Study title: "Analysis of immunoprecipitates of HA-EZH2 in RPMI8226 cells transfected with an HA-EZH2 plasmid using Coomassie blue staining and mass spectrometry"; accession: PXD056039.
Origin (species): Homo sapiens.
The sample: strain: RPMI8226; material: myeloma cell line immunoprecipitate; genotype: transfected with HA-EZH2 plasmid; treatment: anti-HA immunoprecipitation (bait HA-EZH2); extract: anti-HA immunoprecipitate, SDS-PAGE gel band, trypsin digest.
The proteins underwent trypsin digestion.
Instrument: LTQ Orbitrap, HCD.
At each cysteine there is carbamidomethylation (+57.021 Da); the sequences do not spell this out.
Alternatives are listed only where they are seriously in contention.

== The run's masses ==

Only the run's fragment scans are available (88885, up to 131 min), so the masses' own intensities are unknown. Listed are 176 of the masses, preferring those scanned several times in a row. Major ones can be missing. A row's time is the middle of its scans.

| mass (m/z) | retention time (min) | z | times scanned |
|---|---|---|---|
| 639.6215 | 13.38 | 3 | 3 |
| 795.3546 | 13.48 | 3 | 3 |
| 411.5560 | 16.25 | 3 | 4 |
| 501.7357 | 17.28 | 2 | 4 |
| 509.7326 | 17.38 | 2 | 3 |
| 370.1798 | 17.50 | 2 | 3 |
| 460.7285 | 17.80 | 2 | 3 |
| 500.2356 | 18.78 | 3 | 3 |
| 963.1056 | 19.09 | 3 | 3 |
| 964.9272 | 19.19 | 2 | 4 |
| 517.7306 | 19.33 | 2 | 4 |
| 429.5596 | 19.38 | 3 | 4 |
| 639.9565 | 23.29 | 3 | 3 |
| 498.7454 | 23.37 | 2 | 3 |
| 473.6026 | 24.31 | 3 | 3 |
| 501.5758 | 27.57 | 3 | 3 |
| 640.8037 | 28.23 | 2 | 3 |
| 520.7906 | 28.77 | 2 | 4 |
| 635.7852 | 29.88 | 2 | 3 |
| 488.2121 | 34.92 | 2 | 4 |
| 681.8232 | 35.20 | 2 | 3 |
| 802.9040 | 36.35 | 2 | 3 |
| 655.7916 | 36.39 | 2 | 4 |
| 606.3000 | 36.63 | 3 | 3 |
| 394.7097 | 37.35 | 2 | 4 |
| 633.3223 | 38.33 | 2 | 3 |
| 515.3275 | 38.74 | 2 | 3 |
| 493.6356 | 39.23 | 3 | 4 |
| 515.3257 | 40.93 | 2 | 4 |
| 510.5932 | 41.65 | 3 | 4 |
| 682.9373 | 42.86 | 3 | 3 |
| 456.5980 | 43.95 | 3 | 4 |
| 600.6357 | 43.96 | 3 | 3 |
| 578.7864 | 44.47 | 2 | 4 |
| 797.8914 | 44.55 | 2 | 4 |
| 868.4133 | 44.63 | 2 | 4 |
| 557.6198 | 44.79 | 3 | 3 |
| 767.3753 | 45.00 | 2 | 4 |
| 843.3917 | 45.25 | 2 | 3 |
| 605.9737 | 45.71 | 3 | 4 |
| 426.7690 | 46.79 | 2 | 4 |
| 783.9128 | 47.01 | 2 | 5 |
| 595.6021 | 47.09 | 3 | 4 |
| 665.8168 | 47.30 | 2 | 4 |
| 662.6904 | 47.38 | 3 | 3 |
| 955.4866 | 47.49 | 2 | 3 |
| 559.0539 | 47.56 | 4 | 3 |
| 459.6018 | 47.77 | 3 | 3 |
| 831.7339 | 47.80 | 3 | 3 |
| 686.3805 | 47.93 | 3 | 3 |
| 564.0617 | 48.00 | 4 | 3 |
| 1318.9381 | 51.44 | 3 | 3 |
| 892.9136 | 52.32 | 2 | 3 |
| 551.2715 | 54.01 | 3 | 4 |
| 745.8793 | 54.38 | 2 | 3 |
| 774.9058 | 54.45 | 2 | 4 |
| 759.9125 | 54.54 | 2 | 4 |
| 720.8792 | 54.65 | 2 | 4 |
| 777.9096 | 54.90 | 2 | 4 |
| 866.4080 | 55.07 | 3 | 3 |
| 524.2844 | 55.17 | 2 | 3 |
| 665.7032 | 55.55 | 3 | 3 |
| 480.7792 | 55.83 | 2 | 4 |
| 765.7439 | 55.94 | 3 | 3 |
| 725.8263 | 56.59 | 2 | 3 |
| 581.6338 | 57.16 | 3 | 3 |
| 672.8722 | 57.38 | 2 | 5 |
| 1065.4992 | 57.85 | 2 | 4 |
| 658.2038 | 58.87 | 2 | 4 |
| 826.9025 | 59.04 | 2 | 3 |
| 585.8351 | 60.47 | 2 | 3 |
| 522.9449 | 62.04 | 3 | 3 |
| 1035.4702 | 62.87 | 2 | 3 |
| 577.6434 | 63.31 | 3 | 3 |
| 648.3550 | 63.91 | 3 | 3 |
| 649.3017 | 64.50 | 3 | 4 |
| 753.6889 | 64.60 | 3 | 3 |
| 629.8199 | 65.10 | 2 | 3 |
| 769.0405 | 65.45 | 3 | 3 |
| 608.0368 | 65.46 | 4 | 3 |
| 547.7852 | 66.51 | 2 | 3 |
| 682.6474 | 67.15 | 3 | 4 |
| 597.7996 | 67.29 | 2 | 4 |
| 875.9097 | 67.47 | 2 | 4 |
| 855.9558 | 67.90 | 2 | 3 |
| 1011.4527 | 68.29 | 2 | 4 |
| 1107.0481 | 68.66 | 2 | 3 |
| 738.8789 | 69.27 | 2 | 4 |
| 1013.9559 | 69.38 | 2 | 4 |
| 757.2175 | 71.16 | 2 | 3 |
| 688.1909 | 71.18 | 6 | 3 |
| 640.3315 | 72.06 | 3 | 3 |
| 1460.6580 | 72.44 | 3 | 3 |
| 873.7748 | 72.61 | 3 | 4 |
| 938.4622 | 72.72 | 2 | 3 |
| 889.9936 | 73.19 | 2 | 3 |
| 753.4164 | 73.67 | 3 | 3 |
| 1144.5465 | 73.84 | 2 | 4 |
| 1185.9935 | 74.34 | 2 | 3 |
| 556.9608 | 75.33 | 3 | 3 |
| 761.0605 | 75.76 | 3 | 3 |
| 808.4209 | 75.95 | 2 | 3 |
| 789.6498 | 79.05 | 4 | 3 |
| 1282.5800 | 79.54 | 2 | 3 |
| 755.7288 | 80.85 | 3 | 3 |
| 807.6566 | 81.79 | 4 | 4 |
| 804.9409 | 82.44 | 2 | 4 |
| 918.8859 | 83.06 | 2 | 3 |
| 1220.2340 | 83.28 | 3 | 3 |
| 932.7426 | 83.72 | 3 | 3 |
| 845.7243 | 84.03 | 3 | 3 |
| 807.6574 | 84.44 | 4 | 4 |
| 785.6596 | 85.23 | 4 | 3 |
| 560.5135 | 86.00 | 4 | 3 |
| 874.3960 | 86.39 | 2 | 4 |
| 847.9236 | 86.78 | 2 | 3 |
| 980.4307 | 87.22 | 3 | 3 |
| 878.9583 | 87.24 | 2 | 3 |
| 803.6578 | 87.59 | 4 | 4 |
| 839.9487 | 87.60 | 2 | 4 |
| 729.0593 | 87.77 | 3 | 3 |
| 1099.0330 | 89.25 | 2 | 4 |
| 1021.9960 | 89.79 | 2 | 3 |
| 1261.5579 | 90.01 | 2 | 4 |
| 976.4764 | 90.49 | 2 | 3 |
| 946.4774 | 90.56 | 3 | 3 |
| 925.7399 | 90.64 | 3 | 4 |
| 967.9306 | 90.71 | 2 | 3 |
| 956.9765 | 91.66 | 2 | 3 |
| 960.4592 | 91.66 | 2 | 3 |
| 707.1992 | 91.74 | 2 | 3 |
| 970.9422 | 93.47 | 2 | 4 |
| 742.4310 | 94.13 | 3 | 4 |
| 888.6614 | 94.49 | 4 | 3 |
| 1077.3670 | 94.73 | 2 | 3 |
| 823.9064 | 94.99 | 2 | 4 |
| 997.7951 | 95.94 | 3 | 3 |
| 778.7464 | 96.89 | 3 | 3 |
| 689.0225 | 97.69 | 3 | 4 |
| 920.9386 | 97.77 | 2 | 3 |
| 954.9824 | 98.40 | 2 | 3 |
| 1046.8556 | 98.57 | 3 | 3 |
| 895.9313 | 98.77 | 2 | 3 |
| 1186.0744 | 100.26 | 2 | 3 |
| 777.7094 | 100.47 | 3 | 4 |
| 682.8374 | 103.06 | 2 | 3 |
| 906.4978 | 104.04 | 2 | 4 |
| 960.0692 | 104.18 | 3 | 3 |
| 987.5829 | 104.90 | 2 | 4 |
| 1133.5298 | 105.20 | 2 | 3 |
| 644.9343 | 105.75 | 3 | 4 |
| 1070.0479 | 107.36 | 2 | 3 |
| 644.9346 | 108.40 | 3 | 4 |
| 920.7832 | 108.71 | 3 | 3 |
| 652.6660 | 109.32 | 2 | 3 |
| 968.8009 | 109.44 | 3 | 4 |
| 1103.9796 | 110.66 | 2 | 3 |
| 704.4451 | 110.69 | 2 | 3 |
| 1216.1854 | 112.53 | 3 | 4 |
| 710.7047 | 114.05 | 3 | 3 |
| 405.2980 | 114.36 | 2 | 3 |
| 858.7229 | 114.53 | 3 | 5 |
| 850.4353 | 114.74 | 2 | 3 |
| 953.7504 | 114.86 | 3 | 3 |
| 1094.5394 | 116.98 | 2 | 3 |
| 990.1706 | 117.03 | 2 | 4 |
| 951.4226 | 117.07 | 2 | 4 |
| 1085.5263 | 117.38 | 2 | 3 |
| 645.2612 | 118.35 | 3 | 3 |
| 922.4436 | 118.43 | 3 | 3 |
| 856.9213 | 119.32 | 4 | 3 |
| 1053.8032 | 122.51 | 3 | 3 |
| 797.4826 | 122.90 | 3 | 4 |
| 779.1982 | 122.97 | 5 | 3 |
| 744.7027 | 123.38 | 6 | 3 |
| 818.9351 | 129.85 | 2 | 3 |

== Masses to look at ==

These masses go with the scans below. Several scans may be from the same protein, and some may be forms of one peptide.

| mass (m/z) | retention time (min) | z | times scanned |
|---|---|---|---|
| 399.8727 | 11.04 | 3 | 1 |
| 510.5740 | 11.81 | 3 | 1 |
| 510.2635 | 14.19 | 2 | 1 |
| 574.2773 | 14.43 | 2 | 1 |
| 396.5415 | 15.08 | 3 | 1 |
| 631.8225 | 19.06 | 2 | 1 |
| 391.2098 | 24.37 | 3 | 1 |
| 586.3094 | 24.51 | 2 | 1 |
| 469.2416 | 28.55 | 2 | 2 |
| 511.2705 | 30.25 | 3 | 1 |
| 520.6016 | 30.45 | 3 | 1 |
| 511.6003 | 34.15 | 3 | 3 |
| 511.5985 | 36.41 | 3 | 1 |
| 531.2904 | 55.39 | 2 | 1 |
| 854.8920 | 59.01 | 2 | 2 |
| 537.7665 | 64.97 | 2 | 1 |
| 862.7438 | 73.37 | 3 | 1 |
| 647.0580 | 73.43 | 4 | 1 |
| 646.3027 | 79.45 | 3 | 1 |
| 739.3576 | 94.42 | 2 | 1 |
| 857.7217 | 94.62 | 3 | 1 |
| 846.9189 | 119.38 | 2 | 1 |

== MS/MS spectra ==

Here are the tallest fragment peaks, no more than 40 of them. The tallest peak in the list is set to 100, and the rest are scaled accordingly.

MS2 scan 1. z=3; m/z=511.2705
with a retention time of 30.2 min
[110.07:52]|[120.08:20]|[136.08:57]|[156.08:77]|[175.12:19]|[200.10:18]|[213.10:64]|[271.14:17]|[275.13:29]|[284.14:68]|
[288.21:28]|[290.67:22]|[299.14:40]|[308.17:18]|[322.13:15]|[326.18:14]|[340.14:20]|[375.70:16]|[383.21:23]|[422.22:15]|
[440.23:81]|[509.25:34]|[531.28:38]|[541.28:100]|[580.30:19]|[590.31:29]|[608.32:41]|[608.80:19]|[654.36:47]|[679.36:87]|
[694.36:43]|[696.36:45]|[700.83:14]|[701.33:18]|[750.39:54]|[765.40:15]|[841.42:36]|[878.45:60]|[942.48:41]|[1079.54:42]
Candidate: AVHNSVAAQLTGVAGH
Chance of being right: 0.99
What each peak is:
541.28: y6
679.36: b7
440.23: y5
156.08: y1
284.14: y3
213.10: y2
878.45: b9
750.39: b8
110.07: H immonium
654.36: y7
608.32: b6
509.25: b5
590.31: b6-H2O
383.21: y4
200.10: AQ internal
308.17: b3
271.14: y6 2+
375.70: b8 2+
765.40: y8-NH3
422.22: b4

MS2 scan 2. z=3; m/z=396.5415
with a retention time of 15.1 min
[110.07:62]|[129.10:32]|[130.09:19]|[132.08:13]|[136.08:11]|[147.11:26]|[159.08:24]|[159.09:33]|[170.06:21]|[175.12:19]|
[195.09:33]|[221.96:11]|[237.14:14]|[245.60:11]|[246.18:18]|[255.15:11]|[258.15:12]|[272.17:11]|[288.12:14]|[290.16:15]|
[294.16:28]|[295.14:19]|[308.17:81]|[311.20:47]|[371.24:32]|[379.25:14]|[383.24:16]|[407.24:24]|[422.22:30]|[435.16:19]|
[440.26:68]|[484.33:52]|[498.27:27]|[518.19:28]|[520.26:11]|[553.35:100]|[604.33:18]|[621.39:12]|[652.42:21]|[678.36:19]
Candidate: TGEM(+15.99)TVLGHVK
Chance of being right: 0.99
What each peak is:
553.35: y5
308.17: LGH internal
440.26: y4
110.07: H immonium
129.10: y1-H2O
518.19: b5-H2O
294.16: GHV internal
147.11: y1
407.24: VLGH internal
159.08: b2
652.42: y6
435.16: b4
130.09: y1-NH3
246.18: y2
383.24: y3
288.12: b3

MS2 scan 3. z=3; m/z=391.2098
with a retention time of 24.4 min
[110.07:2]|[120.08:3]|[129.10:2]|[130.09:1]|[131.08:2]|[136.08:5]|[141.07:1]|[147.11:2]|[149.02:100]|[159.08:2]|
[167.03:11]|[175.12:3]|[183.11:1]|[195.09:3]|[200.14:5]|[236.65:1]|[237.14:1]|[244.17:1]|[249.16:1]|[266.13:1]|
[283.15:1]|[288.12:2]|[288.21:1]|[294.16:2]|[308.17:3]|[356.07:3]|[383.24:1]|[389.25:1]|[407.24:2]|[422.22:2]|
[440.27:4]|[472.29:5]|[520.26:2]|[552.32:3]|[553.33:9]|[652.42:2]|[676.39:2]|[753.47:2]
Compared with scan 2, this peptide measures about 16.00 Da lighter. Shared peaks include that scan's b2, b3, y1, y3, y4 and y6.
Candidate: TGEMTVLGHVK
Chance of being right: 0.90
What each peak is:
440.27: y4
288.12: b3
159.08: b2
147.11: y1
129.10: y1-H2O
110.07: H immonium
652.42: y6
753.47: y7
131.08: a2
130.09: y1-NH3
383.24: y3
141.07: b2-H2O

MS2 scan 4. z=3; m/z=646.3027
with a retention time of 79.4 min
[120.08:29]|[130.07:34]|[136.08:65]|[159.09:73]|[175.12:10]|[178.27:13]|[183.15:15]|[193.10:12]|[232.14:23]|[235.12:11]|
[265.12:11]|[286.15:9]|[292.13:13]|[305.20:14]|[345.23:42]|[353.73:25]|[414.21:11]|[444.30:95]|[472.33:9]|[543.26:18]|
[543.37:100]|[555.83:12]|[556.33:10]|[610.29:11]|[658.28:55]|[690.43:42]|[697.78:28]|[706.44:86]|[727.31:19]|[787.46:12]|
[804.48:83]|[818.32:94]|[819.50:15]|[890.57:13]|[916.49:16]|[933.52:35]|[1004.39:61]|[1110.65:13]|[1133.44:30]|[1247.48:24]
Candidate: REQEDCWENFVVLGR
Chance of being right: 0.99
What each peak is:
543.37: y5
444.30: y4
818.32: b6
804.48: y7
159.09: W immonium
1004.39: b7
658.28: b5
345.23: y3
690.43: y6
933.52: y8
1133.44: b8
120.08: F immonium
697.78: b10 2+
1247.48: b9
232.14: y2
543.26: b4
916.49: y8-NH3
787.46: y7-NH3
414.21: b3
175.12: y1
286.15: b2

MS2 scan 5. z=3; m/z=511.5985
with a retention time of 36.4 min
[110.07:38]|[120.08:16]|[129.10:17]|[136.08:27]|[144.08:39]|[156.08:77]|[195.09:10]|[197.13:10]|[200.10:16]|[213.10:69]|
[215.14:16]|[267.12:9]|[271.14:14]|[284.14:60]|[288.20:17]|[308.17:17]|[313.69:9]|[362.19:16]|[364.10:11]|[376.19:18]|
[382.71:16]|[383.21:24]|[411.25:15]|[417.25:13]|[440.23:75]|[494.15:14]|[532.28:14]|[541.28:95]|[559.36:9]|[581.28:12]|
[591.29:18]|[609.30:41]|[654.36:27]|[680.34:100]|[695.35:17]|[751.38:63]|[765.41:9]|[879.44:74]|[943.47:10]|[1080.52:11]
Compared with scan 1, this peptide measures about 0.98 Da heavier. The peaks in common include scan 1's y1, y2, y3, y4, y5, y6, y6 2+ and y7. Shifted by that mass, divided by the ion's charge: scan 1's b6 to 609.30, b7 to 680.34, b8 to 751.38, b8 2+ to 376.19, b9 to 879.44.
Candidate: AVHN(+0.98)SVAAQLTGVAGH
Chance of being right: 0.95
What each peak is:
680.34: b7
541.28: y6
156.08: y1
440.23: y5
879.44: b9
213.10: y2
751.38: b8
284.14: y3
609.30: b6
110.07: H immonium
654.36: y7
383.21: y4
591.29: b6-H2O
376.19: b8 2+
308.17: b3
382.71: y8-H2O 2+
200.10: AQ internal
215.14: LT internal
271.14: y6 2+
197.13: LT-H2O internal
195.09: y2-H2O

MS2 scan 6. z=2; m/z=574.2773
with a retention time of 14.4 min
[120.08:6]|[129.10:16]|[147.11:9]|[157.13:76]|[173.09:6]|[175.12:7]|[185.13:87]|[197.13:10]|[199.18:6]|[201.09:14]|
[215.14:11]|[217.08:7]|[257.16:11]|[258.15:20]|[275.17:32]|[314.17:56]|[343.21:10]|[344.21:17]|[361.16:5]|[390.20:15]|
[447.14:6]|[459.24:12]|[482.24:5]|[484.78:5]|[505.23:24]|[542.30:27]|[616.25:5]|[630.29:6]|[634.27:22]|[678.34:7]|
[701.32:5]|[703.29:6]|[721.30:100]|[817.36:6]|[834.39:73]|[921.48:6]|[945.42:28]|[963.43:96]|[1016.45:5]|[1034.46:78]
Candidate: IAELSEDDQK
Chance of being right: 0.99
What each peak is:
721.30: y6
963.43: y8
185.13: b2
1034.46: y9
157.13: a2
834.39: y7
314.17: b3
275.17: y2
945.42: y8-H2O
505.23: y4
634.27: y5
258.15: y2-NH3
129.10: y1-H2O
390.20: y3
201.09: AE internal
257.16: y2-H2O
147.11: y1
217.08: SE internal
703.29: y6-H2O
817.36: y7-NH3
447.14: SEDD internal
173.09: AE-CO internal
361.16: y6 2+
616.25: y5-H2O

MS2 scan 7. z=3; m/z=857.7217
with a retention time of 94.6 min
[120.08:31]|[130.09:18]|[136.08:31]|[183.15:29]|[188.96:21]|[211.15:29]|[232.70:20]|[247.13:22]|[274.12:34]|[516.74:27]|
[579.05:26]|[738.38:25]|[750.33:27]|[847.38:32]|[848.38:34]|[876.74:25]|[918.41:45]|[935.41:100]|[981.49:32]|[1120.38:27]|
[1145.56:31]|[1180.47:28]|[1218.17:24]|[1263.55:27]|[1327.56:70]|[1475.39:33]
Candidate: GAQAM(+15.99)QFGQPLVFDM(+15.99)AYENYMK
Chance of being right: 0.90
What each peak is:
935.41: b9
1327.56: y10
918.41: y7
848.38: y6 iso1
847.38: y6
1145.56: b11
136.08: Y immonium
120.08: F immonium
183.15: PL-CO internal
211.15: PL internal
1180.47: y9
750.33: b7
1263.55: y10-CH4SO
130.09: y1-NH3

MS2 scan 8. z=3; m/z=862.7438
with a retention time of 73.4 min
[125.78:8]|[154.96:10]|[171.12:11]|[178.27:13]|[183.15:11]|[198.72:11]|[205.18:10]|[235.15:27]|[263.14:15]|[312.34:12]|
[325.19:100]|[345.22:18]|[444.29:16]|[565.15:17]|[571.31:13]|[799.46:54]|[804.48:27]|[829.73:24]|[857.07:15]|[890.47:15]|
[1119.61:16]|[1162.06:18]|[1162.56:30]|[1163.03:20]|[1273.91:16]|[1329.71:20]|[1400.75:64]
Candidate: VYEEKREQEDCWENFVVLGR as its M+1 isotope
Chance of being right: 0.90
What each peak is:
1162.56: y18 2+ iso1
235.15: a2
804.48: y7
1162.06: y18 2+
345.22: y3
1119.61: y9
444.29: y4
263.14: b2

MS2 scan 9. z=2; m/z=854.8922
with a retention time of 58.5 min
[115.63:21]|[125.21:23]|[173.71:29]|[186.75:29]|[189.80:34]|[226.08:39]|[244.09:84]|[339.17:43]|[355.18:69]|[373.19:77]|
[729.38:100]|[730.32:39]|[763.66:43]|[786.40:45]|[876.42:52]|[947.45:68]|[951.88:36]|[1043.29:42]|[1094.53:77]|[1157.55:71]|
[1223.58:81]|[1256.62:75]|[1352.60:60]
Candidate: ENIEEFAM(+15.99)GPEEAVK
Chance of being right: 0.99
What each peak is:
729.38: y7
244.09: b2
1223.58: y11
1094.53: y10
947.45: y9
1352.60: y12
876.42: y8
339.17: b3-H2O
226.08: b2-H2O

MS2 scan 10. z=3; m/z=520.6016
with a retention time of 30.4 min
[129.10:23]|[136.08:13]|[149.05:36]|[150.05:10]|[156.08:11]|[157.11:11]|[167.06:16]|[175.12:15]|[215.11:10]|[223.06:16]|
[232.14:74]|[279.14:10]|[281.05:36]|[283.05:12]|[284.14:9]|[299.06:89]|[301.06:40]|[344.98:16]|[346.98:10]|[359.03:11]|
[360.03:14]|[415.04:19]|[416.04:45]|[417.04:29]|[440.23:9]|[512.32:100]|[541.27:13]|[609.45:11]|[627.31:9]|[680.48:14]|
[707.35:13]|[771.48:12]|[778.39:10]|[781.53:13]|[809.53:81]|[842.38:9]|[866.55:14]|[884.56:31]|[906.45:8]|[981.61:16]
Candidate: AVHNS(+27.99)VAAQLTGVAGH
Chance of being right: 0.20
Not ruled out: (+27.99)-AVHNSVAAQLTGVAGH (confidence 0.10)
The doubt is over which residue is modified.
What each peak is (best match):
707.35: b7
541.27: y6
156.08: y1
778.39: b8
284.14: y3
440.23: y5
906.45: b9

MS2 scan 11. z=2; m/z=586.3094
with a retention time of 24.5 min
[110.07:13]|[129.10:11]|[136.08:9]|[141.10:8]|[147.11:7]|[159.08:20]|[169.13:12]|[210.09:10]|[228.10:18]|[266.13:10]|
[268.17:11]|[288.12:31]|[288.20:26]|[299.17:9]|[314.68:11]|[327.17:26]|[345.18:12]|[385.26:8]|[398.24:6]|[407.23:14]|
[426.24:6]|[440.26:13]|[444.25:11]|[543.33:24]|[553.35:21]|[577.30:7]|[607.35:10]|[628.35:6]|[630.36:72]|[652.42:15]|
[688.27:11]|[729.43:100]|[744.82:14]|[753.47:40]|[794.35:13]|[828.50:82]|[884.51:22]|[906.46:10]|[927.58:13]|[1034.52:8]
The same neutral mass as scan 3, in a different charge state and at about the same time. The peaks in common include scan 3's b2, b3, y1, y4, y6 and y7.
Candidate: TGEMTVLGHVK
Chance of being right: 0.99
What each peak is:
753.47: y7
288.12: b3
884.51: y8
553.35: y5
159.08: b2
652.42: y6
110.07: H immonium
440.26: y4
129.10: y1-H2O
147.11: y1
577.30: precursor-H2O 2+
Probable second peptide in the scan: ASSVVVSGTPIR, 2+, precursor 586.83. Ions: y2 288.20, b4 345.18, y3 385.26, b5 444.25, y5 543.33, y6 630.36, y7 729.43, y8 828.50

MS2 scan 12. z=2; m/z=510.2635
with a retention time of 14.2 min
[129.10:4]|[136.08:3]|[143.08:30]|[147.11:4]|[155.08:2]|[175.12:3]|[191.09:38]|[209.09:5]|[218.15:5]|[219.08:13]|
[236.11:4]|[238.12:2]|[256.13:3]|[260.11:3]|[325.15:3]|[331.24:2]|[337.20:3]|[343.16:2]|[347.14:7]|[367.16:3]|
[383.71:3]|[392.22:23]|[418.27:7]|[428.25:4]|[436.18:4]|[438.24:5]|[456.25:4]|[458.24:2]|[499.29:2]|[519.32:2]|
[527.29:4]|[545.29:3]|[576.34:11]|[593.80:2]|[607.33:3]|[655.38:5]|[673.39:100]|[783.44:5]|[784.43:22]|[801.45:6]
Candidate: SMQPGTSLAK
Chance of being right: 0.99
What each peak is:
673.39: y7
191.09: a2
392.22: y8-H2O 2+
784.43: y8-NH3
219.08: b2
576.34: y6
347.14: b3
418.27: y4
801.45: y8
783.44: y8-H2O
655.38: y7-H2O
218.15: y2
456.25: PGTSL internal
147.11: y1
129.10: y1-H2O
527.29: PGTSLA internal
256.13: PGT internal
260.11: MQ internal
337.20: y7 2+
331.24: y3
519.32: y5
343.16: PGTS internal
458.24: y9-NH3 2+
238.12: PGT-H2O internal
155.08: PG internal

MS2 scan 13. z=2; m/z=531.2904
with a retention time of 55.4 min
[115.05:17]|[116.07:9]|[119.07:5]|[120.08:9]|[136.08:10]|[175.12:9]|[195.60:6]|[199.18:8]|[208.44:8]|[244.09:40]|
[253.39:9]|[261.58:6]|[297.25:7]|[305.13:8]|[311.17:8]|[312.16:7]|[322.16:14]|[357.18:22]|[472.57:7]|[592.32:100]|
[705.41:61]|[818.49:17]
Candidate: GGELIGNFVR
Chance of being right: 0.99
What each peak is:
592.32: y5
705.41: y6
244.09: b3
357.18: b4
115.05: b2
818.49: y7
120.08: F immonium
175.12: y1

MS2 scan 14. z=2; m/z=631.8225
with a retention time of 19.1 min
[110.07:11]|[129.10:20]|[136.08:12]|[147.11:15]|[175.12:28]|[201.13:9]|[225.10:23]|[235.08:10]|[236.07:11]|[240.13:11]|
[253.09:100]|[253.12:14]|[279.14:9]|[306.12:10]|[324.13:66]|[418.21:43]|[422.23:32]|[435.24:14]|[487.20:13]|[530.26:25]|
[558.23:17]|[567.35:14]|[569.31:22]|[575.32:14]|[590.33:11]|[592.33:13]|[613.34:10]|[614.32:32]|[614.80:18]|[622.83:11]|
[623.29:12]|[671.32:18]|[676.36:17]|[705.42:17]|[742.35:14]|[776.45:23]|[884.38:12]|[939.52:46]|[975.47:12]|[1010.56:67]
Candidate: DHAYALAVSSTK
Chance of being right: 0.99
What each peak is:
253.09: b2
1010.56: y10
324.13: b3
939.52: y9
422.23: y4
776.45: y8
225.10: a2
129.10: y1-H2O
671.32: b6
705.42: y7
558.23: b5
147.11: y1
742.35: b7
487.20: b4
592.33: y6
136.08: Y immonium
110.07: H immonium
235.08: b2-H2O
306.12: b3-H2O

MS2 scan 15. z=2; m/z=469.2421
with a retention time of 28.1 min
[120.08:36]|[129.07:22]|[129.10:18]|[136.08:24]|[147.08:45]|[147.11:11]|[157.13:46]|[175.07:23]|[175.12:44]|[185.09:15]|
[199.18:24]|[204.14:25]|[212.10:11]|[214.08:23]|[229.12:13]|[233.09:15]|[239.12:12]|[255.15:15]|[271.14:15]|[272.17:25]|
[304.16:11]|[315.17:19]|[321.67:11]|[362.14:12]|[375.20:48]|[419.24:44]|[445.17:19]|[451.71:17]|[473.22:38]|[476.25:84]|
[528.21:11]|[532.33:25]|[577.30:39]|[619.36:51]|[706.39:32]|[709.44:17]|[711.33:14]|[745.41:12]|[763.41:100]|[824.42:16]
Candidate: SSGSSLFPR
Chance of being right: 0.99
What each peak is:
763.41: y7
619.36: y5
147.08: a2
175.12: y1
419.24: y3
120.08: F immonium
706.39: y6
272.17: y2
532.33: y4
214.08: b3-H2O
175.07: b2
255.15: y2-NH3

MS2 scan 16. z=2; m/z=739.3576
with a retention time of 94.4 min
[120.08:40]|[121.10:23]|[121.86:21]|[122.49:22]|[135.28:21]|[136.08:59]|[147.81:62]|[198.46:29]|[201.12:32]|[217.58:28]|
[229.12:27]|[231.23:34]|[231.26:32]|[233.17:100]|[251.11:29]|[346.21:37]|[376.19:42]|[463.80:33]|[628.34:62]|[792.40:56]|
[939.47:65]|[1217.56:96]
Candidate: LFDYFNQEVFR
Chance of being right: 0.85
What each peak is:
233.17: a2
1217.56: y9
939.47: y7
136.08: Y immonium
792.40: y6
376.19: b3
120.08: F immonium
201.12: EV-CO internal
229.12: EV internal

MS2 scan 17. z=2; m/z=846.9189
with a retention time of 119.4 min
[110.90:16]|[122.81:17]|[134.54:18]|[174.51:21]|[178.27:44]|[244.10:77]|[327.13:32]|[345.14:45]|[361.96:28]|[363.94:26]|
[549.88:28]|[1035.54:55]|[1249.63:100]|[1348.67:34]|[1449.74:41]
Candidate: NETVDVEDIVTW(+31.99)LK
Chance of being right: 0.35
What each peak is:
1249.63: y10
244.10: b2
1035.54: y8
345.14: b3
1449.74: y12
1348.67: y11
327.13: b3-H2O

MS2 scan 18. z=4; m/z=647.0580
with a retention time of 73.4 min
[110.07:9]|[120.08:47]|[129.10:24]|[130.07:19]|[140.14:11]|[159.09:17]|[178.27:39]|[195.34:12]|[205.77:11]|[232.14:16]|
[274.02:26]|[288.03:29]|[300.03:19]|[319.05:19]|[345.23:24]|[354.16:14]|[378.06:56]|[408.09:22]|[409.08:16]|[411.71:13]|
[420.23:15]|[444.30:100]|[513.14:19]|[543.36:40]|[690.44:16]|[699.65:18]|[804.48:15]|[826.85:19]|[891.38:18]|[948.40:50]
Relative to scan 4, this peptide measures about 648.32 Da heavier. Recurring here: scan 4's y2, y3, y4, y5, y6 and y7.
Candidate: VYEEKREQEDCWENFVVLGR
Chance of being right: 0.90
What each peak is:
444.30: y4
948.40: b14 2+
120.08: F immonium
543.36: y5
345.23: y3
826.85: b12 2+
891.38: b13 2+
159.09: W immonium
232.14: y2
690.44: y6
804.48: y7

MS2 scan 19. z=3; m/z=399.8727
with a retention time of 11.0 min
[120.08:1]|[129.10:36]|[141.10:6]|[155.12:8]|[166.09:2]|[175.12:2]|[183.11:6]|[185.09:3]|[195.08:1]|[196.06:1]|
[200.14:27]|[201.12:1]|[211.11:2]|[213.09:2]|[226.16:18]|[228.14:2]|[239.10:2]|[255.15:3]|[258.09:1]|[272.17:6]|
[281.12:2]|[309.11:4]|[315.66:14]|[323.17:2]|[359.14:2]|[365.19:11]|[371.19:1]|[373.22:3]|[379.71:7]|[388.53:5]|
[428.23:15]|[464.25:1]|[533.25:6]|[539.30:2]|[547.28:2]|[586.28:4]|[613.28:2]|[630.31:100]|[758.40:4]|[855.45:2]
Candidate: NIDPKPCTPR
Chance of being right: 0.99
What each peak is:
630.31: y5
200.14: a2
226.16: PK internal
428.23: y7 2+
315.66: y5 2+
379.71: y6 2+
533.25: y4
272.17: y2
758.40: y6
373.22: y3
255.15: y2-NH3
185.09: DP-CO internal
228.14: b2
613.28: y5-NH3
211.11: b2-NH3
175.12: y1
359.14: PCT internal
213.09: DP internal
855.45: y7
258.09: PC internal
371.19: y6-NH3 2+

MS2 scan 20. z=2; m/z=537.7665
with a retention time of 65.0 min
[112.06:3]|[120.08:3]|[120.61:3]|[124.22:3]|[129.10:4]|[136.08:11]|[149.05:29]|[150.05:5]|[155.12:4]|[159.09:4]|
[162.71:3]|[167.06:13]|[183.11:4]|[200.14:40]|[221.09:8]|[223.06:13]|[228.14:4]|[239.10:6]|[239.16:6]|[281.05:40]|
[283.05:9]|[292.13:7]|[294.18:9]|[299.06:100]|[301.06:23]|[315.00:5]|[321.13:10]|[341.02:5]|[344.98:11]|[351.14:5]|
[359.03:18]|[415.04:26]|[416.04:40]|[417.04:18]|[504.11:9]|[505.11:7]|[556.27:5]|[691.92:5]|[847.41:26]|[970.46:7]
Candidate: NIYQFDFK
Chance of being right: 0.85
What each peak is:
200.14: a2
847.41: y6
136.08: Y immonium
294.18: y2
556.27: y4
228.14: b2
129.10: y1-H2O
120.08: F immonium

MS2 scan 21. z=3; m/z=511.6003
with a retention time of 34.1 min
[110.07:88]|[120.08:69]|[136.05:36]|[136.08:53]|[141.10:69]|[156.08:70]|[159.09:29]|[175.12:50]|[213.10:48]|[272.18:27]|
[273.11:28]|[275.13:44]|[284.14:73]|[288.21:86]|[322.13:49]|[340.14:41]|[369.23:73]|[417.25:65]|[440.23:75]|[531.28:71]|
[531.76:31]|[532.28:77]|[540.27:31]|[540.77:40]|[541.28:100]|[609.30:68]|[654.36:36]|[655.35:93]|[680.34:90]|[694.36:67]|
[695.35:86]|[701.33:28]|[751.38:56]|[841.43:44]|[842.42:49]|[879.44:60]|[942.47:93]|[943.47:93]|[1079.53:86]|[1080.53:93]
The same precursor as scan 5, but 2 min earlier. Recurring here: that scan's b8, b9, y1, y2, y3, y5, y6 and y7.
Candidate: AVHN(+0.98)SVAAQLTGVAGH
Chance of being right: 0.90
What each peak is:
541.28: y6
680.34: b7
110.07: H immonium
440.23: y5
284.14: y3
156.08: y1
609.30: b6
879.44: b9
751.38: b8
213.10: y2
654.36: y7

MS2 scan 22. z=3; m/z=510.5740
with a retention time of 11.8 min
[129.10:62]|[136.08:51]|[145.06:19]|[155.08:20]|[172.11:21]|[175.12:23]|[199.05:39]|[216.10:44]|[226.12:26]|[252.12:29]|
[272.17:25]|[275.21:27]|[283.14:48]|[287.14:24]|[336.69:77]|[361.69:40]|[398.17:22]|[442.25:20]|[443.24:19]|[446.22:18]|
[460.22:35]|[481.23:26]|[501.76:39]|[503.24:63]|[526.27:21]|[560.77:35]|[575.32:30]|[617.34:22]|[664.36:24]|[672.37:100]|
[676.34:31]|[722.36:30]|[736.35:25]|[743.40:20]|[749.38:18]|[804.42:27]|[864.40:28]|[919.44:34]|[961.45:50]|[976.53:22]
Candidate: SQAPGQPGASQW(+15.99)GSR
Chance of being right: 0.35
What each peak is:
503.24: y4-H2O
961.45: y9
283.14: PGQ internal
216.10: b2
252.12: y4-H2O 2+
864.40: y8
226.12: APG internal
481.23: y9 2+
736.35: y6
287.14: b3
175.12: y1

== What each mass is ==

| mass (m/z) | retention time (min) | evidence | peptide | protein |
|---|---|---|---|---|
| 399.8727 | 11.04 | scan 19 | NIDPKPCTPR | DAZAP1 |
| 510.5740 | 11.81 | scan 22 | SQAPGQPGASQW(+15.99)GSR (only a guess) | DAZAP1, if the peptide is right |
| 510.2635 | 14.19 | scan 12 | SMQPGTSLAK | TRMT10C |
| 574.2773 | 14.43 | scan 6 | IAELSEDDQK | GTPBP4 |
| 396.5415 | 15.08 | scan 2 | TGEM(+15.99)TVLGHVK | POLR3D |
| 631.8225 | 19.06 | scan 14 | DHAYALAVSSTK | OXSM |
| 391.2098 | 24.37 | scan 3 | TGEMTVLGHVK | POLR3D |
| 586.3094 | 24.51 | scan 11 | TGEMTVLGHVK | POLR3D |
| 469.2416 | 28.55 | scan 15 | SSGSSLFPR | PAGR1 |
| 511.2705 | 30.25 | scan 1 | AVHNSVAAQLTGVAGH | ZCCHC3 |
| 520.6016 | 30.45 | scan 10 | AVHNS(+27.99)VAAQLTGVAGH (only a guess) | ZCCHC3, if the peptide is right |
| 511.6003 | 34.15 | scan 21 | AVHN(+0.98)SVAAQLTGVAGH | ZCCHC3 |
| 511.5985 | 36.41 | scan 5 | AVHN(+0.98)SVAAQLTGVAGH | ZCCHC3 |
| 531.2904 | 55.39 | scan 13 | GGELIGNFVR | PDCL |
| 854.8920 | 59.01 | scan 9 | ENIEEFAM(+15.99)GPEEAVK | ARMC6 |
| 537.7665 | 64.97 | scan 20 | NIYQFDFK | INPP5A |
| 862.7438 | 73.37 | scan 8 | VYEEKREQEDCWENFVVLGR as its M+1 isotope | ZCCHC3 |
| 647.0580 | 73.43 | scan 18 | VYEEKREQEDCWENFVVLGR | ZCCHC3 |
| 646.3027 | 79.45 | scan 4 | REQEDCWENFVVLGR | ZCCHC3 |
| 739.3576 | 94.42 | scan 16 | LFDYFNQEVFR | INPP5A |
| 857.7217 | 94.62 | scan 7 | GAQAM(+15.99)QFGQPLVFDM(+15.99)AYENYMK | TRMT10C |
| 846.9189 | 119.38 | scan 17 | NETVDVEDIVTW(+31.99)LK (only a guess) | ZCCHC3, if the peptide is right |

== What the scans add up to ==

- Scans 1, 4, 5, 8, 18 and 21: 3 peptides of Zinc finger CCHC domain-containing protein 3 (ZCCHC3, Q9NUD5). These scans cover residues 228-247 and 388-403 of its 403 residues. Scans 10 and 17 may belong here too.
- Scans 7 and 12: 2 peptides of tRNA methyltransferase 10 homolog C (TRMT10C, Q7L0Y3). These scans cover residues 195-216 and 316-325 of its 403 residues.
- Scans 16 and 20: 2 peptides of Inositol polyphosphate-5-phosphatase A (INPP5A, Q14642). These scans cover residues 116-123 and 285-295 of its 412 residues.